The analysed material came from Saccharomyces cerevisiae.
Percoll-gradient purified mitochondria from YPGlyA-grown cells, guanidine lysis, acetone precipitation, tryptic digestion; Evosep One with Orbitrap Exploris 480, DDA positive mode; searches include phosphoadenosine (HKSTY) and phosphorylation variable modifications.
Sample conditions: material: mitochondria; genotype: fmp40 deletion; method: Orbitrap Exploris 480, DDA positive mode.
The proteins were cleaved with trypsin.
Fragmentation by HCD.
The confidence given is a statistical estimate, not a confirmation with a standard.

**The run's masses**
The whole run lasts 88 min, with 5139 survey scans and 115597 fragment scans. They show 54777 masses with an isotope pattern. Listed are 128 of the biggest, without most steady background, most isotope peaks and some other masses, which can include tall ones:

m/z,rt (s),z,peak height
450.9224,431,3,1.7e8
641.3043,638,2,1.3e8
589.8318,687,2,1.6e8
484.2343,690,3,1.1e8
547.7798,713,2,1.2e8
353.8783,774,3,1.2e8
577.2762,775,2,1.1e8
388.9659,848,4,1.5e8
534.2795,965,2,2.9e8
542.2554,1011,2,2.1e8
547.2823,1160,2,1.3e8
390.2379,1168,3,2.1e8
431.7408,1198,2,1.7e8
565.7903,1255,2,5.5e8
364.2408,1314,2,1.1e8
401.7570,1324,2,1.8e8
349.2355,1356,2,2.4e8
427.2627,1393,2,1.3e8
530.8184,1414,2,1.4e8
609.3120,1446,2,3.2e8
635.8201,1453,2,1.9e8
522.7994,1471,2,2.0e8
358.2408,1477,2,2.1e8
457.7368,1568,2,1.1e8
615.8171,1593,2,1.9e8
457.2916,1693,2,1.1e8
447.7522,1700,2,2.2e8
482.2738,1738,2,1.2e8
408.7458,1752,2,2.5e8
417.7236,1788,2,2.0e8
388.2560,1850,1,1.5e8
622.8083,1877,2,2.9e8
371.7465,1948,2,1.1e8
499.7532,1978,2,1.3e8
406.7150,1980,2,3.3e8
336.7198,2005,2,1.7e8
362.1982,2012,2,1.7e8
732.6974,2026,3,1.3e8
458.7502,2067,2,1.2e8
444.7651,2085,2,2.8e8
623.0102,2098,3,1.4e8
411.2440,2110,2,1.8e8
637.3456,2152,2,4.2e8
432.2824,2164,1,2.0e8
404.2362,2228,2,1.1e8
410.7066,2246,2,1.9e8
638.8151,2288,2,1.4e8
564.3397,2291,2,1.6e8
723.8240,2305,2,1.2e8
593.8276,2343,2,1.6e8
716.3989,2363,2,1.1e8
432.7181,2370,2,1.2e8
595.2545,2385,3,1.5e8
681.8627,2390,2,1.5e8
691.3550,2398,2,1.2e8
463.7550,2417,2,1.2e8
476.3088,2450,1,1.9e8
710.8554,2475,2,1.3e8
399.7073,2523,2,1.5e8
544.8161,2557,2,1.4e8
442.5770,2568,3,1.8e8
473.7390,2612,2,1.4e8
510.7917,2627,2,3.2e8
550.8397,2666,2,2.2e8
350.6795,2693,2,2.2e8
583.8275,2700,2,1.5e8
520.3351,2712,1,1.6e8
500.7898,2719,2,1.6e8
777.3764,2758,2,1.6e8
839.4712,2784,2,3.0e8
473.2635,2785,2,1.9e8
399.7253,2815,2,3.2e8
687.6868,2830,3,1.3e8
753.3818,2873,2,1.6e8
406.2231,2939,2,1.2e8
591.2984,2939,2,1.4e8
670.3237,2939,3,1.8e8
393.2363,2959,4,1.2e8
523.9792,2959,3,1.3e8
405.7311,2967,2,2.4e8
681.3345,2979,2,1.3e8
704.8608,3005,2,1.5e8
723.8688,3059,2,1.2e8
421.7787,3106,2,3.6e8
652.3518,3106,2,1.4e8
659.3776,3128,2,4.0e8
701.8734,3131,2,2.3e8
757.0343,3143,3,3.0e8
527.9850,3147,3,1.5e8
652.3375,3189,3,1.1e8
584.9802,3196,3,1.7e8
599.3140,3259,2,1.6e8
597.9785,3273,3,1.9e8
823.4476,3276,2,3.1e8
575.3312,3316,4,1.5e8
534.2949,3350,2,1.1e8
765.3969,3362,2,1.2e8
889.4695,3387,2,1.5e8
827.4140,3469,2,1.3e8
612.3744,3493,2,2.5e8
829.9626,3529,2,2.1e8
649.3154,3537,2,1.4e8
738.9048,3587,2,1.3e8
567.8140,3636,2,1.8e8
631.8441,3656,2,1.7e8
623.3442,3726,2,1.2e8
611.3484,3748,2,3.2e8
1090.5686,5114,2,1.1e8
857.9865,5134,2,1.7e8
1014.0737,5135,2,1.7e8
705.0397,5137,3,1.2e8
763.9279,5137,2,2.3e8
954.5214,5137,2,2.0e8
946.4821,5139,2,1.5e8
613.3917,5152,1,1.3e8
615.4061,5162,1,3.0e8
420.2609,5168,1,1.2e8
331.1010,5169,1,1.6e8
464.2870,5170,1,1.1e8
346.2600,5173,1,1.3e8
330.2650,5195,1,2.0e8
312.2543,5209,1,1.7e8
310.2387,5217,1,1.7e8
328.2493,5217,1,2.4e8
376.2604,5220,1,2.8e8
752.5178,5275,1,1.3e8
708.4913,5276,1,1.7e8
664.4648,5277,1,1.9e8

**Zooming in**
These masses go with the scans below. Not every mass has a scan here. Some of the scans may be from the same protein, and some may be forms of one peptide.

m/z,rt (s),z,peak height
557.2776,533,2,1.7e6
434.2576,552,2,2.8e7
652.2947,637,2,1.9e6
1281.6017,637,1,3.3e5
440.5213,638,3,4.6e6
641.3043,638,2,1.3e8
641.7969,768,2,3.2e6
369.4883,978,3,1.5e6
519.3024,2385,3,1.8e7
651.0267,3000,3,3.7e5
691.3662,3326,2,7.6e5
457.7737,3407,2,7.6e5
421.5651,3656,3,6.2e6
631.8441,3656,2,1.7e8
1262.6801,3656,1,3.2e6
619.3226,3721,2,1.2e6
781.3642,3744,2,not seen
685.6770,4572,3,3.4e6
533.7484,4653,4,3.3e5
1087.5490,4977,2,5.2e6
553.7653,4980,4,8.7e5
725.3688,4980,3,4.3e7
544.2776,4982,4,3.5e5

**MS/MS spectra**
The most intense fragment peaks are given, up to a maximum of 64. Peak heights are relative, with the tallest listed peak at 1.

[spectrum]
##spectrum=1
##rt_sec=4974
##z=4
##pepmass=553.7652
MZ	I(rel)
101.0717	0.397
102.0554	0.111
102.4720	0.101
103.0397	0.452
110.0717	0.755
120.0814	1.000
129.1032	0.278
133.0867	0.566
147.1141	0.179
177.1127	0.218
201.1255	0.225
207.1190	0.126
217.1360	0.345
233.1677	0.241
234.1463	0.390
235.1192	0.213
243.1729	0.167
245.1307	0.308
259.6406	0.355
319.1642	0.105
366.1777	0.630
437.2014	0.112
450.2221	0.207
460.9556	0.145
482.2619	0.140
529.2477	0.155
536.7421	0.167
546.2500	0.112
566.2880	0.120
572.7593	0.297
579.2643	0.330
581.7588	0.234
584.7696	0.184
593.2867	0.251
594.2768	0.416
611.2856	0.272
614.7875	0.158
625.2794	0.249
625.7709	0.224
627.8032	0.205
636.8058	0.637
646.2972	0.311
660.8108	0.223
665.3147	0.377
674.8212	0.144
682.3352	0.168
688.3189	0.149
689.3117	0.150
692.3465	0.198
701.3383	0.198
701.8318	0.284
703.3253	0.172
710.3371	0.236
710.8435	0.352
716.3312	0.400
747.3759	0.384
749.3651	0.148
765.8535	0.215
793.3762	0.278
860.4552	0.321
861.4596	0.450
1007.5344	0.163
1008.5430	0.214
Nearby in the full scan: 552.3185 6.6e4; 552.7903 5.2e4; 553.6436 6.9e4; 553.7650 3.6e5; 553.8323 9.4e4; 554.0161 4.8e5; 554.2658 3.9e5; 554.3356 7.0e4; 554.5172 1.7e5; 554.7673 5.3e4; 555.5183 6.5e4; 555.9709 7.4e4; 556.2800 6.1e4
Peak annotations: none made
Top candidate: none found

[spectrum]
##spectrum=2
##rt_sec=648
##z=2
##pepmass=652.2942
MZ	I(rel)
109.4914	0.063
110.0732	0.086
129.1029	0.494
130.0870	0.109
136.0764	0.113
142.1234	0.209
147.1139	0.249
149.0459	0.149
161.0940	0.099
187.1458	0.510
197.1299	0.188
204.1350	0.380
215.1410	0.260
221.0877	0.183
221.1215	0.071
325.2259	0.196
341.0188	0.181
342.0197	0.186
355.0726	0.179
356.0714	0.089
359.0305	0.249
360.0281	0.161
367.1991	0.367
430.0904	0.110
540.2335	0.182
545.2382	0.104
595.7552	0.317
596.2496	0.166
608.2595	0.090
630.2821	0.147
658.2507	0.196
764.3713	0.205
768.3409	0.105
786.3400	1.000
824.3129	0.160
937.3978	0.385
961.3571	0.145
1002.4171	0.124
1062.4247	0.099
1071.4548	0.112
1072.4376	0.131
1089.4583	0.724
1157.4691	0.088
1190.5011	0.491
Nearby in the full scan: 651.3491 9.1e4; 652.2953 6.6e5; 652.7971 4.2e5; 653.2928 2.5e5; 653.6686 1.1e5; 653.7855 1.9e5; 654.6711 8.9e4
Peak annotations: {"y1-H2O": 129.1029, "y1-NH3": 130.0870, "Y immonium": 136.0764, "y1": 147.1139, "a2": 187.1458, "b2-H2O": 197.1299, "y2": 204.1350, "b2": 215.1410, "y3": 367.1991, "b5": 540.2335, "y10++": 545.2382, "y11++": 595.7552, "y7": 764.3713, "b9": 937.3978, "y9": 1002.4171, "y10-H2O": 1071.4548, "y10-NH3": 1072.4376, "y10": 1089.4583, "b11": 1157.4691, "y11": 1190.5011}
Top candidate: ITSTDPNADYGK + a sodium ion in place of a proton (+21.982 Da) (site open) [90%]

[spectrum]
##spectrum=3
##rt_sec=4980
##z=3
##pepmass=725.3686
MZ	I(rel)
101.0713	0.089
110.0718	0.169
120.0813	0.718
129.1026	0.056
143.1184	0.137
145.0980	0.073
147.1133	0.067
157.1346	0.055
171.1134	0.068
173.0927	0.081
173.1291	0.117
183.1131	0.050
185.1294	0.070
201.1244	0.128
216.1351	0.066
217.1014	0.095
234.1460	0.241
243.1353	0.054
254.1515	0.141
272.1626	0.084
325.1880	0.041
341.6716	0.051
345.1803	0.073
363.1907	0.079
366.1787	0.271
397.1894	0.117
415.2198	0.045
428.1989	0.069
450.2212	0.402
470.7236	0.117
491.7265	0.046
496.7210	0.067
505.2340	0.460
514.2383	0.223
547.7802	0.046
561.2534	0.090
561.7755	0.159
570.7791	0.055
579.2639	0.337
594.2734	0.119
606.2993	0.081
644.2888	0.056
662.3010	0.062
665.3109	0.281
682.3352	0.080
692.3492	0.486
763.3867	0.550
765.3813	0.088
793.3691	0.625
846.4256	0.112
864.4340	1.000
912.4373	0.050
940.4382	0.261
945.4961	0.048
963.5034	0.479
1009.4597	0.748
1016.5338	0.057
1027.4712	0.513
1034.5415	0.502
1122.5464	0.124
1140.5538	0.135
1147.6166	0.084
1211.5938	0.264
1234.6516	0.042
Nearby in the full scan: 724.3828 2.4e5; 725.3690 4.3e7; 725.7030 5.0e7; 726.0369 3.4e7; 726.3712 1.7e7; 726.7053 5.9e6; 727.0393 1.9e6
Peak annotations: {"Q immonium": 101.0713, "H immonium": 110.0718, "F immonium": 120.0813, "y1-H2O": 129.1026, "internal AV-CO": 143.1184, "y1": 147.1133, "internal IA-CO": 157.1346, "internal AV": 171.1134, "y3-H2O++": 173.0927, "internal IA": 185.1294, "a2": 201.1244, "y2-H2O": 216.1351, "y4-NH3++": 217.1014, "y2": 234.1460, "internal LE": 243.1353, "internal SIA-H2O": 254.1515, "internal SIA": 272.1626, "y3-H2O": 345.1803, "y3": 363.1907, "b3": 366.1787, "b7++": 397.1894, "internal TALE": 415.2198, "internal PMAQ": 428.1989, "y4": 450.2212, "b8++": 470.7236, "b9-H2O++": 505.2340, "b9++": 514.2383, "y5-H2O": 561.2534, "b10-H2O++": 561.7755, "b10++": 570.7791, "y5": 579.2639, "b5": 594.2734, "b11++": 606.2993, "internal PMAQFS": 662.3010, "b6": 665.3109, "y6": 692.3492, "y7": 763.3867, "b7": 793.3691, "y8-H2O": 846.4256, "y8": 864.4340, "a8": 912.4373, "b8": 940.4382, "y9-H2O": 945.4961, "y9": 963.5034, "b9-H2O": 1009.4597, "y10-H2O": 1016.5338, "b9": 1027.4712, "y10": 1034.5415, "b10-H2O": 1122.5464, "b10": 1140.5538, "y11": 1147.6166, "b11": 1211.5938, "y12": 1234.6516}
Top candidate: DLHPMAQFSIAVTALESESK [99%]

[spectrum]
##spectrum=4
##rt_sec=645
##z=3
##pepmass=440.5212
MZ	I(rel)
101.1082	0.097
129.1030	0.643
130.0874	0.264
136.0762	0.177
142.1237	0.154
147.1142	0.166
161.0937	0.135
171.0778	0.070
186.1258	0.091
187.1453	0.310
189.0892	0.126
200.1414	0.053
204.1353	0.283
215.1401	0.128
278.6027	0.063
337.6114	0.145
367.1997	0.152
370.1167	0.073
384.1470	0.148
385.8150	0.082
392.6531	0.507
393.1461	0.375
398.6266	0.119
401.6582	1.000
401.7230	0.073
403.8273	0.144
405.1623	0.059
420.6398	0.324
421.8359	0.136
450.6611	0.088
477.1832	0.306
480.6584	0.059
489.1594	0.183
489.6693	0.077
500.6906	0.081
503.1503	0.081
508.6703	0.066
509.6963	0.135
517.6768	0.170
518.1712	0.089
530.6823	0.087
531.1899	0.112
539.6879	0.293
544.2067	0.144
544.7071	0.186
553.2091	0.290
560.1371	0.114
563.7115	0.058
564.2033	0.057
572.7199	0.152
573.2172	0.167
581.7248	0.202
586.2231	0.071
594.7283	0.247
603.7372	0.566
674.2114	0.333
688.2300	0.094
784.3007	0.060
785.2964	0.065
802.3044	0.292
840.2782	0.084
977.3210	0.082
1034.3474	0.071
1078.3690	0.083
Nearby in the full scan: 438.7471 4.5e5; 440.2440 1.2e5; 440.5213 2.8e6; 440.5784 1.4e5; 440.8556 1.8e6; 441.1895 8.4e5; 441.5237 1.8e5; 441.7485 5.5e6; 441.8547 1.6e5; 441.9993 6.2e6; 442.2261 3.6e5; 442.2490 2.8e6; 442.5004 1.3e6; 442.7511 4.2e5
Peak annotations: none made
Top candidate: unknown

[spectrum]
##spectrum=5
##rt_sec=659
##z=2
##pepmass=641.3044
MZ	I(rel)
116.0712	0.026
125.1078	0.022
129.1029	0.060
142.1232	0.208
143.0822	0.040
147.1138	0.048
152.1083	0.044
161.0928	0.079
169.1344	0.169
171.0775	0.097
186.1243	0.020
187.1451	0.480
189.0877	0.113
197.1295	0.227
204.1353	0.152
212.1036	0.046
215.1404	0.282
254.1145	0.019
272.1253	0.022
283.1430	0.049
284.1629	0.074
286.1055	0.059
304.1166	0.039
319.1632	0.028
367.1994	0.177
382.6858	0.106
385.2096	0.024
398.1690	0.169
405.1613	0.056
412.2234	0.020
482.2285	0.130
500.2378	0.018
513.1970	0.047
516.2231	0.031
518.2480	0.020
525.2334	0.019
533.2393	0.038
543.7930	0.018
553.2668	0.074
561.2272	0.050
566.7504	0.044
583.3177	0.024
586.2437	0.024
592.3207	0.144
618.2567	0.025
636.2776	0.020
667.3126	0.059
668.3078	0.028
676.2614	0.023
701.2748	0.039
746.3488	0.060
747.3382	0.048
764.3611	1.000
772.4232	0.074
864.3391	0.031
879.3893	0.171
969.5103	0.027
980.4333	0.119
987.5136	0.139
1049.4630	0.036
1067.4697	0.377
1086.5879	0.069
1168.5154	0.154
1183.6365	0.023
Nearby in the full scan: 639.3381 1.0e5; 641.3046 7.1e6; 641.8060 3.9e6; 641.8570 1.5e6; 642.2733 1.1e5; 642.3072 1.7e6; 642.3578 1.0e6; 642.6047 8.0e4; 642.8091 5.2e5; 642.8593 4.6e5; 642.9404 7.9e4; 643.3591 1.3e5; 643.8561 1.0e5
Relative to scan 2, the neutral mass is about 21.98 Da lighter. Recurring here: scan 2's b2, y1, y2, y3 and y7. Moved by the same mass: scan 2's b5 to 518.2480, y9 to 980.4333, y10 to 1067.4697, y11 to 1168.5154.
Peak annotations: {"y1-H2O": 129.1029, "y1": 147.1138, "internal TS-CO": 161.0928, "internal TS-H2O": 171.0775, "y2-H2O": 186.1243, "a2": 187.1451, "internal TS": 189.0877, "b2-H2O": 197.1295, "y2": 204.1353, "internal PN": 212.1036, "b2": 215.1404, "internal PNA": 283.1430, "b3-H2O": 284.1629, "internal STD-H2O": 286.1055, "internal STD": 304.1166, "y3": 367.1994, "y7++": 382.6858, "b4-H2O": 385.2096, "internal DPNA": 398.1690, "internal TSTD": 405.1613, "y4": 482.2285, "b5-H2O": 500.2378, "b5": 518.2480, "y10-H2O++": 525.2334, "y5": 553.2668, "internal PNADYG": 618.2567, "y6": 667.3126, "y7-H2O": 746.3488, "y7-NH3": 747.3382, "y7": 764.3611, "y8": 879.3893, "y9": 980.4333, "y10-H2O": 1049.4630, "y10": 1067.4697, "y11": 1168.5154}
Top candidate: ITSTDPNADYGK [99%]

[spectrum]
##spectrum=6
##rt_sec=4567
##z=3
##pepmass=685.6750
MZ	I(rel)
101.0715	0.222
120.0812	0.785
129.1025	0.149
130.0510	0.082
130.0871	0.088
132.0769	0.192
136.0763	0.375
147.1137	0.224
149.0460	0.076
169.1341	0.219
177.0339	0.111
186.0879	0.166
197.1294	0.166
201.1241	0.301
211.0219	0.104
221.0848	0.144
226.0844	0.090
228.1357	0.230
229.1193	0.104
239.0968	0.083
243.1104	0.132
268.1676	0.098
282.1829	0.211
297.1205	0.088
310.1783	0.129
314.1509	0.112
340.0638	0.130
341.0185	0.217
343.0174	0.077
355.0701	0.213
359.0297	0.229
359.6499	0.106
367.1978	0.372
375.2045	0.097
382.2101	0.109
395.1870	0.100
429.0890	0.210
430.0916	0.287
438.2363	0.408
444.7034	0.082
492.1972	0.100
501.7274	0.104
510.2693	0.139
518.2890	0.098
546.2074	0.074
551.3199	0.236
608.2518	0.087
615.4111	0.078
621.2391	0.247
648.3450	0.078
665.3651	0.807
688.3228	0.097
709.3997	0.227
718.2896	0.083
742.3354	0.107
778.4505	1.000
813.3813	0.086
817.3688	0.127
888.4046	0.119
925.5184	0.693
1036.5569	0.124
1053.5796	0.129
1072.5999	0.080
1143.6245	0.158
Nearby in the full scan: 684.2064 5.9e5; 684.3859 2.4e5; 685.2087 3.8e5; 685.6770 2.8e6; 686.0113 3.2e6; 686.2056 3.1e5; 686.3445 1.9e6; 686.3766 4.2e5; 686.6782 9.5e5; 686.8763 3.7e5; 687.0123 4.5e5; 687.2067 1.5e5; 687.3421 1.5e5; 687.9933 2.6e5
Peak annotations: none made
Top candidate: no reliable match

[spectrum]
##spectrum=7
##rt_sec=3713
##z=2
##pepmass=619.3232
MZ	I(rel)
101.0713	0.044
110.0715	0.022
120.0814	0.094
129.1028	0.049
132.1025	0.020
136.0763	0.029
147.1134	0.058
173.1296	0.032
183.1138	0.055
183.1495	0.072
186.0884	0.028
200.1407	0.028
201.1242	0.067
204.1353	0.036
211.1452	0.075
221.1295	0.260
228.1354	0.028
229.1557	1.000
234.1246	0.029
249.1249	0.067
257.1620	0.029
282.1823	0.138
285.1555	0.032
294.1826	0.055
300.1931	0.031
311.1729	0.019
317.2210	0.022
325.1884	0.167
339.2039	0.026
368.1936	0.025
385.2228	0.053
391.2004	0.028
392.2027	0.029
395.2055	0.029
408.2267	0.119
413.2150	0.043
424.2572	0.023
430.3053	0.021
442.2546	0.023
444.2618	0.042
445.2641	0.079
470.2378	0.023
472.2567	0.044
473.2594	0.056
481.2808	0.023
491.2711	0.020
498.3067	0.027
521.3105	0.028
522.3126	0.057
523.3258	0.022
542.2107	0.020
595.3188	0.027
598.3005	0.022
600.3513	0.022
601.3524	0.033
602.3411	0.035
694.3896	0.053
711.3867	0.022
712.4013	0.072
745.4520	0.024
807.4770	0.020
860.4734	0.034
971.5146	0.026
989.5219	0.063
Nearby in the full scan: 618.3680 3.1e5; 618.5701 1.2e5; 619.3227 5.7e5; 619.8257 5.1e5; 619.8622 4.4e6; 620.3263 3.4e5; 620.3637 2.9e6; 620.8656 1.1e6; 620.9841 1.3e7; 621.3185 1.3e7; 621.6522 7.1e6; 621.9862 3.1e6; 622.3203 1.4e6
Peak annotations: {"F immonium": 120.0814, "y1-H2O": 129.1028, "y1": 147.1134, "y2": 204.1353, "a2": 221.1295, "b2": 249.1249, "y3-NH3": 300.1931, "y3": 317.2210, "y4": 430.3053, "y7": 745.4520, "y8": 860.4734, "y9-H2O": 971.5146, "y9": 989.5219}
Top candidate: TFEDSLDLLGK [95%]

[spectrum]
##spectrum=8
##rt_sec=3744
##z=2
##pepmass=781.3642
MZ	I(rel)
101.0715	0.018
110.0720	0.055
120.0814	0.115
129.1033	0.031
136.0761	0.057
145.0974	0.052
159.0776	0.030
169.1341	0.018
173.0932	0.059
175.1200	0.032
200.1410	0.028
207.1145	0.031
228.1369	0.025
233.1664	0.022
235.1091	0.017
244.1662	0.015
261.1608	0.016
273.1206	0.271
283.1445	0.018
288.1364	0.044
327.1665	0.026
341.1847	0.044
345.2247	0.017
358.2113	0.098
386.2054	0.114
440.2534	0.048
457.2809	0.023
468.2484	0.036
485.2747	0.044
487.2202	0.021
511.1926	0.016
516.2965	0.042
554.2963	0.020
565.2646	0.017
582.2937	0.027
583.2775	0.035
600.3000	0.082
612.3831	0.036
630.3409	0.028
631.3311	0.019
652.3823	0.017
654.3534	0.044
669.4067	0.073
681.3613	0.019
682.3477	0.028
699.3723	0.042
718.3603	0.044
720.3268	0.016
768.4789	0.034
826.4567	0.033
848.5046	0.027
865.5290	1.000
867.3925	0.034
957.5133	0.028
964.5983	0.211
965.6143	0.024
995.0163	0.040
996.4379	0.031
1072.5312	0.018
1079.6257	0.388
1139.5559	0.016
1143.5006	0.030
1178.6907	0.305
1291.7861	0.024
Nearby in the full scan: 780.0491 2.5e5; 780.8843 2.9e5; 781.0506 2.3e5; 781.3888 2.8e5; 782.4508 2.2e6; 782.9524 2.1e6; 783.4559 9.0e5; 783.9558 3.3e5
Peak annotations: {"F immonium": 120.0814, "y1-H2O": 129.1033, "b2": 159.0776, "b3-H2O": 288.1364, "y6": 720.3268, "y7": 867.3925, "y8": 996.4379, "y9": 1143.5006}
Top candidate: GTFIFEFNEENSK [90%]

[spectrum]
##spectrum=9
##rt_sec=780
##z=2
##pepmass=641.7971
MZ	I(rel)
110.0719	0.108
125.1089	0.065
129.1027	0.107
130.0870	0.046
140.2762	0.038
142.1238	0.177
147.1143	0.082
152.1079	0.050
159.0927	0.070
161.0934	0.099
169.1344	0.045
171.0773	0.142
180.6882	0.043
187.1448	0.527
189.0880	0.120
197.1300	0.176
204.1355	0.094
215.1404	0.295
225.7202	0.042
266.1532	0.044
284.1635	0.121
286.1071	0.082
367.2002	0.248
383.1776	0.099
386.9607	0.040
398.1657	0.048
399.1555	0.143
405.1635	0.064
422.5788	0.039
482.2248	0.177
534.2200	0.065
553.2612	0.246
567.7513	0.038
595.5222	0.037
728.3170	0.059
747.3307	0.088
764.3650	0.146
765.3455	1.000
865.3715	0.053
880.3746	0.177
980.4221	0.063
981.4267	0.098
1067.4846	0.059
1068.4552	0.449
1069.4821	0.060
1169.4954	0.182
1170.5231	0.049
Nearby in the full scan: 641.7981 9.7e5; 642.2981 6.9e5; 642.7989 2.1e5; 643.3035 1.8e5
Against scan 5, this peptide measures about 0.99 Da heavier. Recurring here: that scan's b2, y1, y2, y3, y4 and y5. Moved by the same mass, divided by the ion's charge: scan 5's y7 to 765.3455, y7++ to 383.1776, y8 to 880.3746, y9 to 981.4267, y10 to 1068.4552.
Peak annotations: {"y1-H2O": 129.1027, "y1-NH3": 130.0870, "y1": 147.1143, "internal TS-CO": 161.0934, "internal TS-H2O": 171.0773, "a2": 187.1448, "internal TS": 189.0880, "b2-H2O": 197.1300, "y2": 204.1355, "b2": 215.1404, "b3-H2O": 284.1635, "y3": 367.2002, "y7++": 383.1776, "internal DPN[Deamidated]A": 399.1555, "internal TSTD": 405.1635, "y4": 482.2248, "y5": 553.2612, "y7-H2O": 747.3307, "y7": 765.3455, "y8": 880.3746, "y9": 981.4267, "y10": 1068.4552, "y11": 1169.4954}
Top candidate: ITSTDPN[Deamidated]ADYGK [98%]

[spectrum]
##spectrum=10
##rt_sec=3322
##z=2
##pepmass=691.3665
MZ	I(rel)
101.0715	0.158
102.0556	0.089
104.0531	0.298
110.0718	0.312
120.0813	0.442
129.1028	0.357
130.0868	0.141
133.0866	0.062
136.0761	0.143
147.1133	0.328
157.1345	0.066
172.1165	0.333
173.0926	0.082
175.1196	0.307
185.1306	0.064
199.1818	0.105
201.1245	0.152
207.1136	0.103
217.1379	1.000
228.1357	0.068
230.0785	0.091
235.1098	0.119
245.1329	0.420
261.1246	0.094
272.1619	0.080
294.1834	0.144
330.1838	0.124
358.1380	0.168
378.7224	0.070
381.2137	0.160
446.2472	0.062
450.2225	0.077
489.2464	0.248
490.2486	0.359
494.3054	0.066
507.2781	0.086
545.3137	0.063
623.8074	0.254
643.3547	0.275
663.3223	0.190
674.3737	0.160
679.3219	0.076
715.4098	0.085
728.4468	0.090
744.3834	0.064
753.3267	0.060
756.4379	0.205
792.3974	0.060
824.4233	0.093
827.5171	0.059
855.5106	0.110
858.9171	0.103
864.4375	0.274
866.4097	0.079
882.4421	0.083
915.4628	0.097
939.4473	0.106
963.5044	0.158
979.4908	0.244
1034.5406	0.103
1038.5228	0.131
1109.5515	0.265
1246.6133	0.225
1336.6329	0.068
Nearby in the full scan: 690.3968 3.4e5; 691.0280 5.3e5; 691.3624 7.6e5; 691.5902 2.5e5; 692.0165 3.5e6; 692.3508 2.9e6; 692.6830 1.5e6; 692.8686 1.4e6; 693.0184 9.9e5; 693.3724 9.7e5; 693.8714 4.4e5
Relative to scan 3, this peptide measures about 792.37 Da lighter. Recurring here: scan 3's y1, y4, y8, y9 and y10. Moved by the same mass: that scan's b9 to 235.1098 (b2 here).
Peak annotations: {"E immonium": 102.0556, "F immonium": 120.0813, "y1-H2O": 129.1028, "y1-NH3": 130.0868, "y1": 147.1133, "a2": 207.1136, "b2": 235.1098, "b3-H2O": 330.1838, "y4": 450.2225, "y8": 864.4375, "y9": 963.5044, "y10": 1034.5406}
Top candidate: FSIAVTALESESK [99%]

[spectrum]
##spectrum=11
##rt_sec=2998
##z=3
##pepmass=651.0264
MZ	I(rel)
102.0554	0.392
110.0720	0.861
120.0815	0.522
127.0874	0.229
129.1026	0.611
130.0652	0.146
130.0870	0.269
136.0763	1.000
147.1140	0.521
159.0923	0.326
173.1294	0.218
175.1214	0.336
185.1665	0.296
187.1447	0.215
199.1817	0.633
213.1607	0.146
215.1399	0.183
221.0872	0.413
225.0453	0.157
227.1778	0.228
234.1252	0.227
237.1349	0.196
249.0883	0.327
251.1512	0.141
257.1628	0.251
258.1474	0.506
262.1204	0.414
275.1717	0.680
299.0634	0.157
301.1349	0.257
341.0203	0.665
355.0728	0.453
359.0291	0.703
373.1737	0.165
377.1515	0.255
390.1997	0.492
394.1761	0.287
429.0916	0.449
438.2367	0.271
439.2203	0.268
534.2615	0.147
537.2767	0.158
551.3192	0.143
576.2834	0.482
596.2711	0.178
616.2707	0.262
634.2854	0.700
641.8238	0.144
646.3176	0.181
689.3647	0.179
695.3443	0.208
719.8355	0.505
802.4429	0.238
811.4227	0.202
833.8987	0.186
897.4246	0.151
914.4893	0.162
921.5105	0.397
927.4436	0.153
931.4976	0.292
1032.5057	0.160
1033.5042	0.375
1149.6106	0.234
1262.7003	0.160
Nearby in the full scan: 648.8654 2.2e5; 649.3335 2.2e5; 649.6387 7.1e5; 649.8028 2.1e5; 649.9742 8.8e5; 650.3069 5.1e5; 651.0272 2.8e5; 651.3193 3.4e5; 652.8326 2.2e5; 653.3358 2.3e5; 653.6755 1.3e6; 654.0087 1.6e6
Peak annotations: {"E immonium": 102.0554, "H immonium": 110.0720, "y1-H2O": 129.1026, "y1-NH3": 130.0870, "Y immonium": 136.0763, "y1": 147.1140, "a2": 199.1817, "b2": 227.1778, "y2-H2O": 258.1474, "y3": 439.2203, "y4": 576.2834, "y5": 689.3647, "y6": 802.4429, "b8": 921.5105, "y7": 931.4976, "b10": 1149.6106, "b11": 1262.7003}
Top candidate: ILVHTIEDVELIHYEK [99%]

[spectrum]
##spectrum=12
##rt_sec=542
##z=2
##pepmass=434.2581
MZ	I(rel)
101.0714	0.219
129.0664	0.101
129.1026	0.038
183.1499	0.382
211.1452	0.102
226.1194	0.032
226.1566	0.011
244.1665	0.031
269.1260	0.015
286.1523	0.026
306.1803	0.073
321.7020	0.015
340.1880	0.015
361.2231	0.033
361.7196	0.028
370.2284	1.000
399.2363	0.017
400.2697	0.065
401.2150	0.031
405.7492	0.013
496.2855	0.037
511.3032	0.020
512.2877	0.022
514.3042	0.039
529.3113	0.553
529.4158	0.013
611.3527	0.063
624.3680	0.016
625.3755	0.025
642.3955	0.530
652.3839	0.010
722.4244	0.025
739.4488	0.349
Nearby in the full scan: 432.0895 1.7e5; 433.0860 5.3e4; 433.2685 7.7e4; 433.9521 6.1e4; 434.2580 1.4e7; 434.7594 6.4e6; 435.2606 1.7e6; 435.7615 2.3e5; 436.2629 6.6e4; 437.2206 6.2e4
Peak annotations: {"a2": 101.0714, "b2": 129.0664, "y1-H2O": 129.1026, "internal PI-CO": 183.1499, "internal PI": 211.1452, "b3": 226.1194, "y2-H2O": 226.1566, "y2": 244.1665, "internal ER": 286.1523, "y5++": 321.7020, "internal PIE": 340.1880, "y6-H2O++": 361.2231, "y6++": 370.2284, "internal IER": 399.2363, "y3": 400.2697, "y7++": 405.7492, "y4-H2O": 511.3032, "y4-NH3": 512.2877, "y4": 529.3113, "y5-NH3": 625.3755, "y5": 642.3955, "y6-NH3": 722.4244, "y6": 739.4488}
Top candidate: GAPIERPK [99%]

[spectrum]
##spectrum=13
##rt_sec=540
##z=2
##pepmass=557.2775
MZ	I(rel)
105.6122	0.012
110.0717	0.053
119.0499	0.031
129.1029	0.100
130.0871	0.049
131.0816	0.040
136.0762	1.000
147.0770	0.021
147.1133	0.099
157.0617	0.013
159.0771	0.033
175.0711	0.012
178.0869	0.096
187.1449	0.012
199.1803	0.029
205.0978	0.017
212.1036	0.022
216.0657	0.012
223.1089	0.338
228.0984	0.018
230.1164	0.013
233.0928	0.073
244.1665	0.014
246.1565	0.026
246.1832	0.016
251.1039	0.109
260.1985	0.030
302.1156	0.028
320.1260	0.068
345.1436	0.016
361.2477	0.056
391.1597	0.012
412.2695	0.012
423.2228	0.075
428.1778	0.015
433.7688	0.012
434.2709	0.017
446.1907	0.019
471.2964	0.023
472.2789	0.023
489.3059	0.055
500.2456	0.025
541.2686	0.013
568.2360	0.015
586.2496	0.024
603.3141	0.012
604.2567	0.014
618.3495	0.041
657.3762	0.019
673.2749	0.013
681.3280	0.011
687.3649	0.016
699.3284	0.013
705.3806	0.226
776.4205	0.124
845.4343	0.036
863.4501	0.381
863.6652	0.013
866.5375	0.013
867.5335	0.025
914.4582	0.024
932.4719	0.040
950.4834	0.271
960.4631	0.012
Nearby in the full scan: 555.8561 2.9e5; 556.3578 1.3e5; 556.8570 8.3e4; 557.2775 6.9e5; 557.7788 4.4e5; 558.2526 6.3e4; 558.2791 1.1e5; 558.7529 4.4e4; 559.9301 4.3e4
Peak annotations: {"y1-H2O": 129.1029, "y1-NH3": 130.0871, "internal SA-CO": 131.0816, "Y immonium": 136.0762, "internal SS-CO": 147.0770, "y1": 147.1133, "internal SS-H2O": 157.0617, "internal SA": 159.0771, "internal SS": 175.0711, "internal QT-H2O": 212.1036, "a2": 223.1089, "internal QT": 230.1164, "b2-H2O": 233.0928, "b2": 251.1039, "y2": 260.1985, "b3-H2O": 320.1260, "internal SEQ": 345.1436, "y3": 361.2477, "b4-H2O": 391.1597, "y8-H2O++": 423.2228, "internal SEQT": 446.1907, "y4-H2O": 471.2964, "y4-NH3": 472.2789, "y4": 489.3059, "y5": 618.3495, "y6-H2O": 687.3649, "y6": 705.3806, "y7": 776.4205, "y8-H2O": 845.4343, "y8": 863.4501, "y9-H2O": 932.4719, "y9": 950.4834}
Top candidate: YSSASEQTLK [99%]

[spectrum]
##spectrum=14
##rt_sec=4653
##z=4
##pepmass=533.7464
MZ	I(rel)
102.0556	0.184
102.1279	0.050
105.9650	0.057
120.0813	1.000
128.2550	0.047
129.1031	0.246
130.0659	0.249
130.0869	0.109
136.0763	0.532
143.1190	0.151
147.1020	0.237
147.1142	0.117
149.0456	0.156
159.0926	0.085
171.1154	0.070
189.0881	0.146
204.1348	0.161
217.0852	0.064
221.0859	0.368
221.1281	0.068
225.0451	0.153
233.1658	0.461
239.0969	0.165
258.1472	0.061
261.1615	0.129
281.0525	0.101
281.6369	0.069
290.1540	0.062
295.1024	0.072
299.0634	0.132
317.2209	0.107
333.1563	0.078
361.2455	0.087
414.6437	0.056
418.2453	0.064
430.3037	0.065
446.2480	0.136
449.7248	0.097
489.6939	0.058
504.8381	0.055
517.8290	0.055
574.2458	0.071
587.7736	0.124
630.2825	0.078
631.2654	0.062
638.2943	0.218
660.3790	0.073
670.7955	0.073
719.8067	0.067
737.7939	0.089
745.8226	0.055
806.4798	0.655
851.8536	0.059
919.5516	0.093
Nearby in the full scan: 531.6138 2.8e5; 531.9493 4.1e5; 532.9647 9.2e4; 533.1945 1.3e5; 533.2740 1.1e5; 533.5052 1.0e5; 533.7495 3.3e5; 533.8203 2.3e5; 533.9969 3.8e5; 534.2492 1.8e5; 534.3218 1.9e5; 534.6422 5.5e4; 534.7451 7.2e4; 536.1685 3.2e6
Relative to scan 7, this peptide measures about 894.32 Da heavier. Shared peaks include scan 7's y1, y2, y3 and y4.
Peak annotations: {"E immonium": 102.0556, "F immonium": 120.0813, "y1-H2O": 129.1031, "y1-NH3": 130.0869, "Y immonium": 136.0763, "y1": 147.1142, "W immonium": 159.0926, "y2": 204.1348, "b2": 258.1472, "y3": 317.2209, "y4": 430.3037, "y8++": 449.7248, "y10++": 587.7736, "y11++": 638.2943, "b11++": 737.7939, "b13++": 851.8536}
Top candidate: KEYWSYTFEDSLDLLGK and a potassium ion in place of a proton (+37.956 Da), position not fixed by the fragments [90%]

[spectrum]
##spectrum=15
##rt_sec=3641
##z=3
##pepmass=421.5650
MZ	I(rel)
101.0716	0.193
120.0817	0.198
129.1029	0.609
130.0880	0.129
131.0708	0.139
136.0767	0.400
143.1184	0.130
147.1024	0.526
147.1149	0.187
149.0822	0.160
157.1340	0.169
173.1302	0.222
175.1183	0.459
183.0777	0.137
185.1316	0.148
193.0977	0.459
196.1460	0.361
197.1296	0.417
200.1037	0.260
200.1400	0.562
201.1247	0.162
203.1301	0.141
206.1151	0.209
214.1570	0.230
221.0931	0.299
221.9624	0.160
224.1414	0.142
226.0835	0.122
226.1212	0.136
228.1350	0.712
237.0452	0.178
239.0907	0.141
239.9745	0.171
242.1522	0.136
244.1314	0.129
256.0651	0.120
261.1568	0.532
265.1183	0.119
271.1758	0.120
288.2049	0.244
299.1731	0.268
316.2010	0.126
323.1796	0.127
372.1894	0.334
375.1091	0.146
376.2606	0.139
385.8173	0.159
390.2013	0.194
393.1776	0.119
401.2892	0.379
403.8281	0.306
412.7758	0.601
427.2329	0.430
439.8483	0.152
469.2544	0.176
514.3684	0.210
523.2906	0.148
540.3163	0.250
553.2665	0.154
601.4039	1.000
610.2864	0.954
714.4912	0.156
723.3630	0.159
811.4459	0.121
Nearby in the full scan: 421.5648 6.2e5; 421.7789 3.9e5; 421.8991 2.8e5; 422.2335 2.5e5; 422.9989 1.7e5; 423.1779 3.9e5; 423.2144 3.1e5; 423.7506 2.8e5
Peak annotations: {"Q immonium": 101.0716, "y1-H2O": 129.1029, "y1-NH3": 130.0880, "Y immonium": 136.0767, "y1": 147.1149, "a2": 200.1400, "b2": 228.1350, "y2-NH3": 244.1314, "y2": 261.1568, "a3": 271.1758, "b3": 299.1731, "y3-H2O": 372.1894, "y3": 390.2013, "b4": 427.2329, "b5-NH3": 523.2906, "b5": 540.3163, "y4": 553.2665, "y5": 610.2864, "y6": 723.3630}
Top candidate: NLAQLLGYENK [99%]

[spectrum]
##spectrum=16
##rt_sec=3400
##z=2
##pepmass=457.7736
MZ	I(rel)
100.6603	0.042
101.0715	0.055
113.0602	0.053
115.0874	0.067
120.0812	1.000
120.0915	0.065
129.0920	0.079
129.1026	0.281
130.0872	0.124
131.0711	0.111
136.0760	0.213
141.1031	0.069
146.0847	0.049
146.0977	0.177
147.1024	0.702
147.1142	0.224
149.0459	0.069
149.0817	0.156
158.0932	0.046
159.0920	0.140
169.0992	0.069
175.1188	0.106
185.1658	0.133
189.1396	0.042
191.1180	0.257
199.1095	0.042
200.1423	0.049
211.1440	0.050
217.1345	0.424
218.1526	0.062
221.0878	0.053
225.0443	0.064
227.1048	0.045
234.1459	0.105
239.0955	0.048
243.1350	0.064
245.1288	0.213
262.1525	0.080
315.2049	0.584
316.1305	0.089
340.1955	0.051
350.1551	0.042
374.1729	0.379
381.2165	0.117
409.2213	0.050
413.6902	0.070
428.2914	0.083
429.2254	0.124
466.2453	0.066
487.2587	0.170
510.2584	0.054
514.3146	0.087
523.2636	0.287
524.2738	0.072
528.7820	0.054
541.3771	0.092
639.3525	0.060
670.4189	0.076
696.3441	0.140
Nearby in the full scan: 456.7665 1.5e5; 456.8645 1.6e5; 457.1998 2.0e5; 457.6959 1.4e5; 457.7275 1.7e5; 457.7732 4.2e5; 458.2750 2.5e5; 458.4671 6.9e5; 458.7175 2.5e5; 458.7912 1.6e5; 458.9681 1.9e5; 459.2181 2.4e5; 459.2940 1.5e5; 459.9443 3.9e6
Peak annotations: {"F immonium": 120.0812, "y1-H2O": 129.1026, "y1-NH3": 130.0872, "internal PA-CO": 141.1031, "a1": 146.0977, "y1": 147.1142, "internal PA": 169.0992, "y2-H2O": 200.1423, "internal IP": 211.1440, "a2": 217.1345, "y2": 218.1526, "internal EI": 243.1350, "b2": 245.1288, "y3": 315.2049, "b3": 374.1729, "y4": 428.2914, "b4": 487.2587, "y5": 541.3771, "y6": 670.4189}
Top candidate: [Delta:H(2)C(2)]-FAEIIPAK [90%]

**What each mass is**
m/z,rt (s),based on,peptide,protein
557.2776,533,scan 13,YSSASEQTLK,CIT1
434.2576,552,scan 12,GAPIERPK,CIT1
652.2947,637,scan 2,ITSTDPNADYGK with a sodium ion in place of a proton (+21.982 Da); the site is not settled,CIT1
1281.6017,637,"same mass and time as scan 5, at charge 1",ITSTDPNADYGK,CIT1
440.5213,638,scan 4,not assigned,-
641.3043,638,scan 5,ITSTDPNADYGK,CIT1
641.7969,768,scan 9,ITSTDPN[Deamidated]ADYGK,CIT1
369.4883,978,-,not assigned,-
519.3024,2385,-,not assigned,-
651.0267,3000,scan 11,ILVHTIEDVELIHYEK,YGR053C
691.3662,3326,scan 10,FSIAVTALESESK,CIT1 (or a close relative)
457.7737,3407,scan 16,[Delta:H(2)C(2)]-FAEIIPAK,CIT1
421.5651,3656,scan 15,NLAQLLGYENK,CIT1
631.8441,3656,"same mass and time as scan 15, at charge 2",NLAQLLGYENK,CIT1
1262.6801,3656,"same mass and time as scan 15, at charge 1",NLAQLLGYENK,CIT1
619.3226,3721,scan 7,TFEDSLDLLGK,CIT1 (or a close relative)
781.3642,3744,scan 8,GTFIFEFNEENSK,YGR053C
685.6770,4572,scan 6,not assigned,-
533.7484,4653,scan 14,"KEYWSYTFEDSLDLLGK, carrying a potassium ion in place of a proton (+37.956 Da) at an undetermined site",CIT1
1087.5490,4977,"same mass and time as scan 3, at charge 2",DLHPMAQFSIAVTALESESK,CIT1 (or a close relative)
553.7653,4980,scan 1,not assigned,-
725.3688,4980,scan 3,DLHPMAQFSIAVTALESESK,CIT1 (or a close relative)
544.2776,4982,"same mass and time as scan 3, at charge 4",DLHPMAQFSIAVTALESESK,CIT1 (or a close relative)

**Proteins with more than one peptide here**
- Scans 2, 3, 5, 7, 9, 10, 12, 13, 14, 15 and 16: 9 peptides of Citrate synthase, mitochondrial (CIT1, P00890). These scans cover residues 37-46, 49-56, 173-192, 204-220, 238-260 and 454-461 of its 479 residues. 3 of the peptides could also come from a close relative.
- Scans 8 and 11: 2 peptides of Uncharacterized protein YGR053C (YGR053C, P53234). These scans cover residues 245-273 of its 283 residues.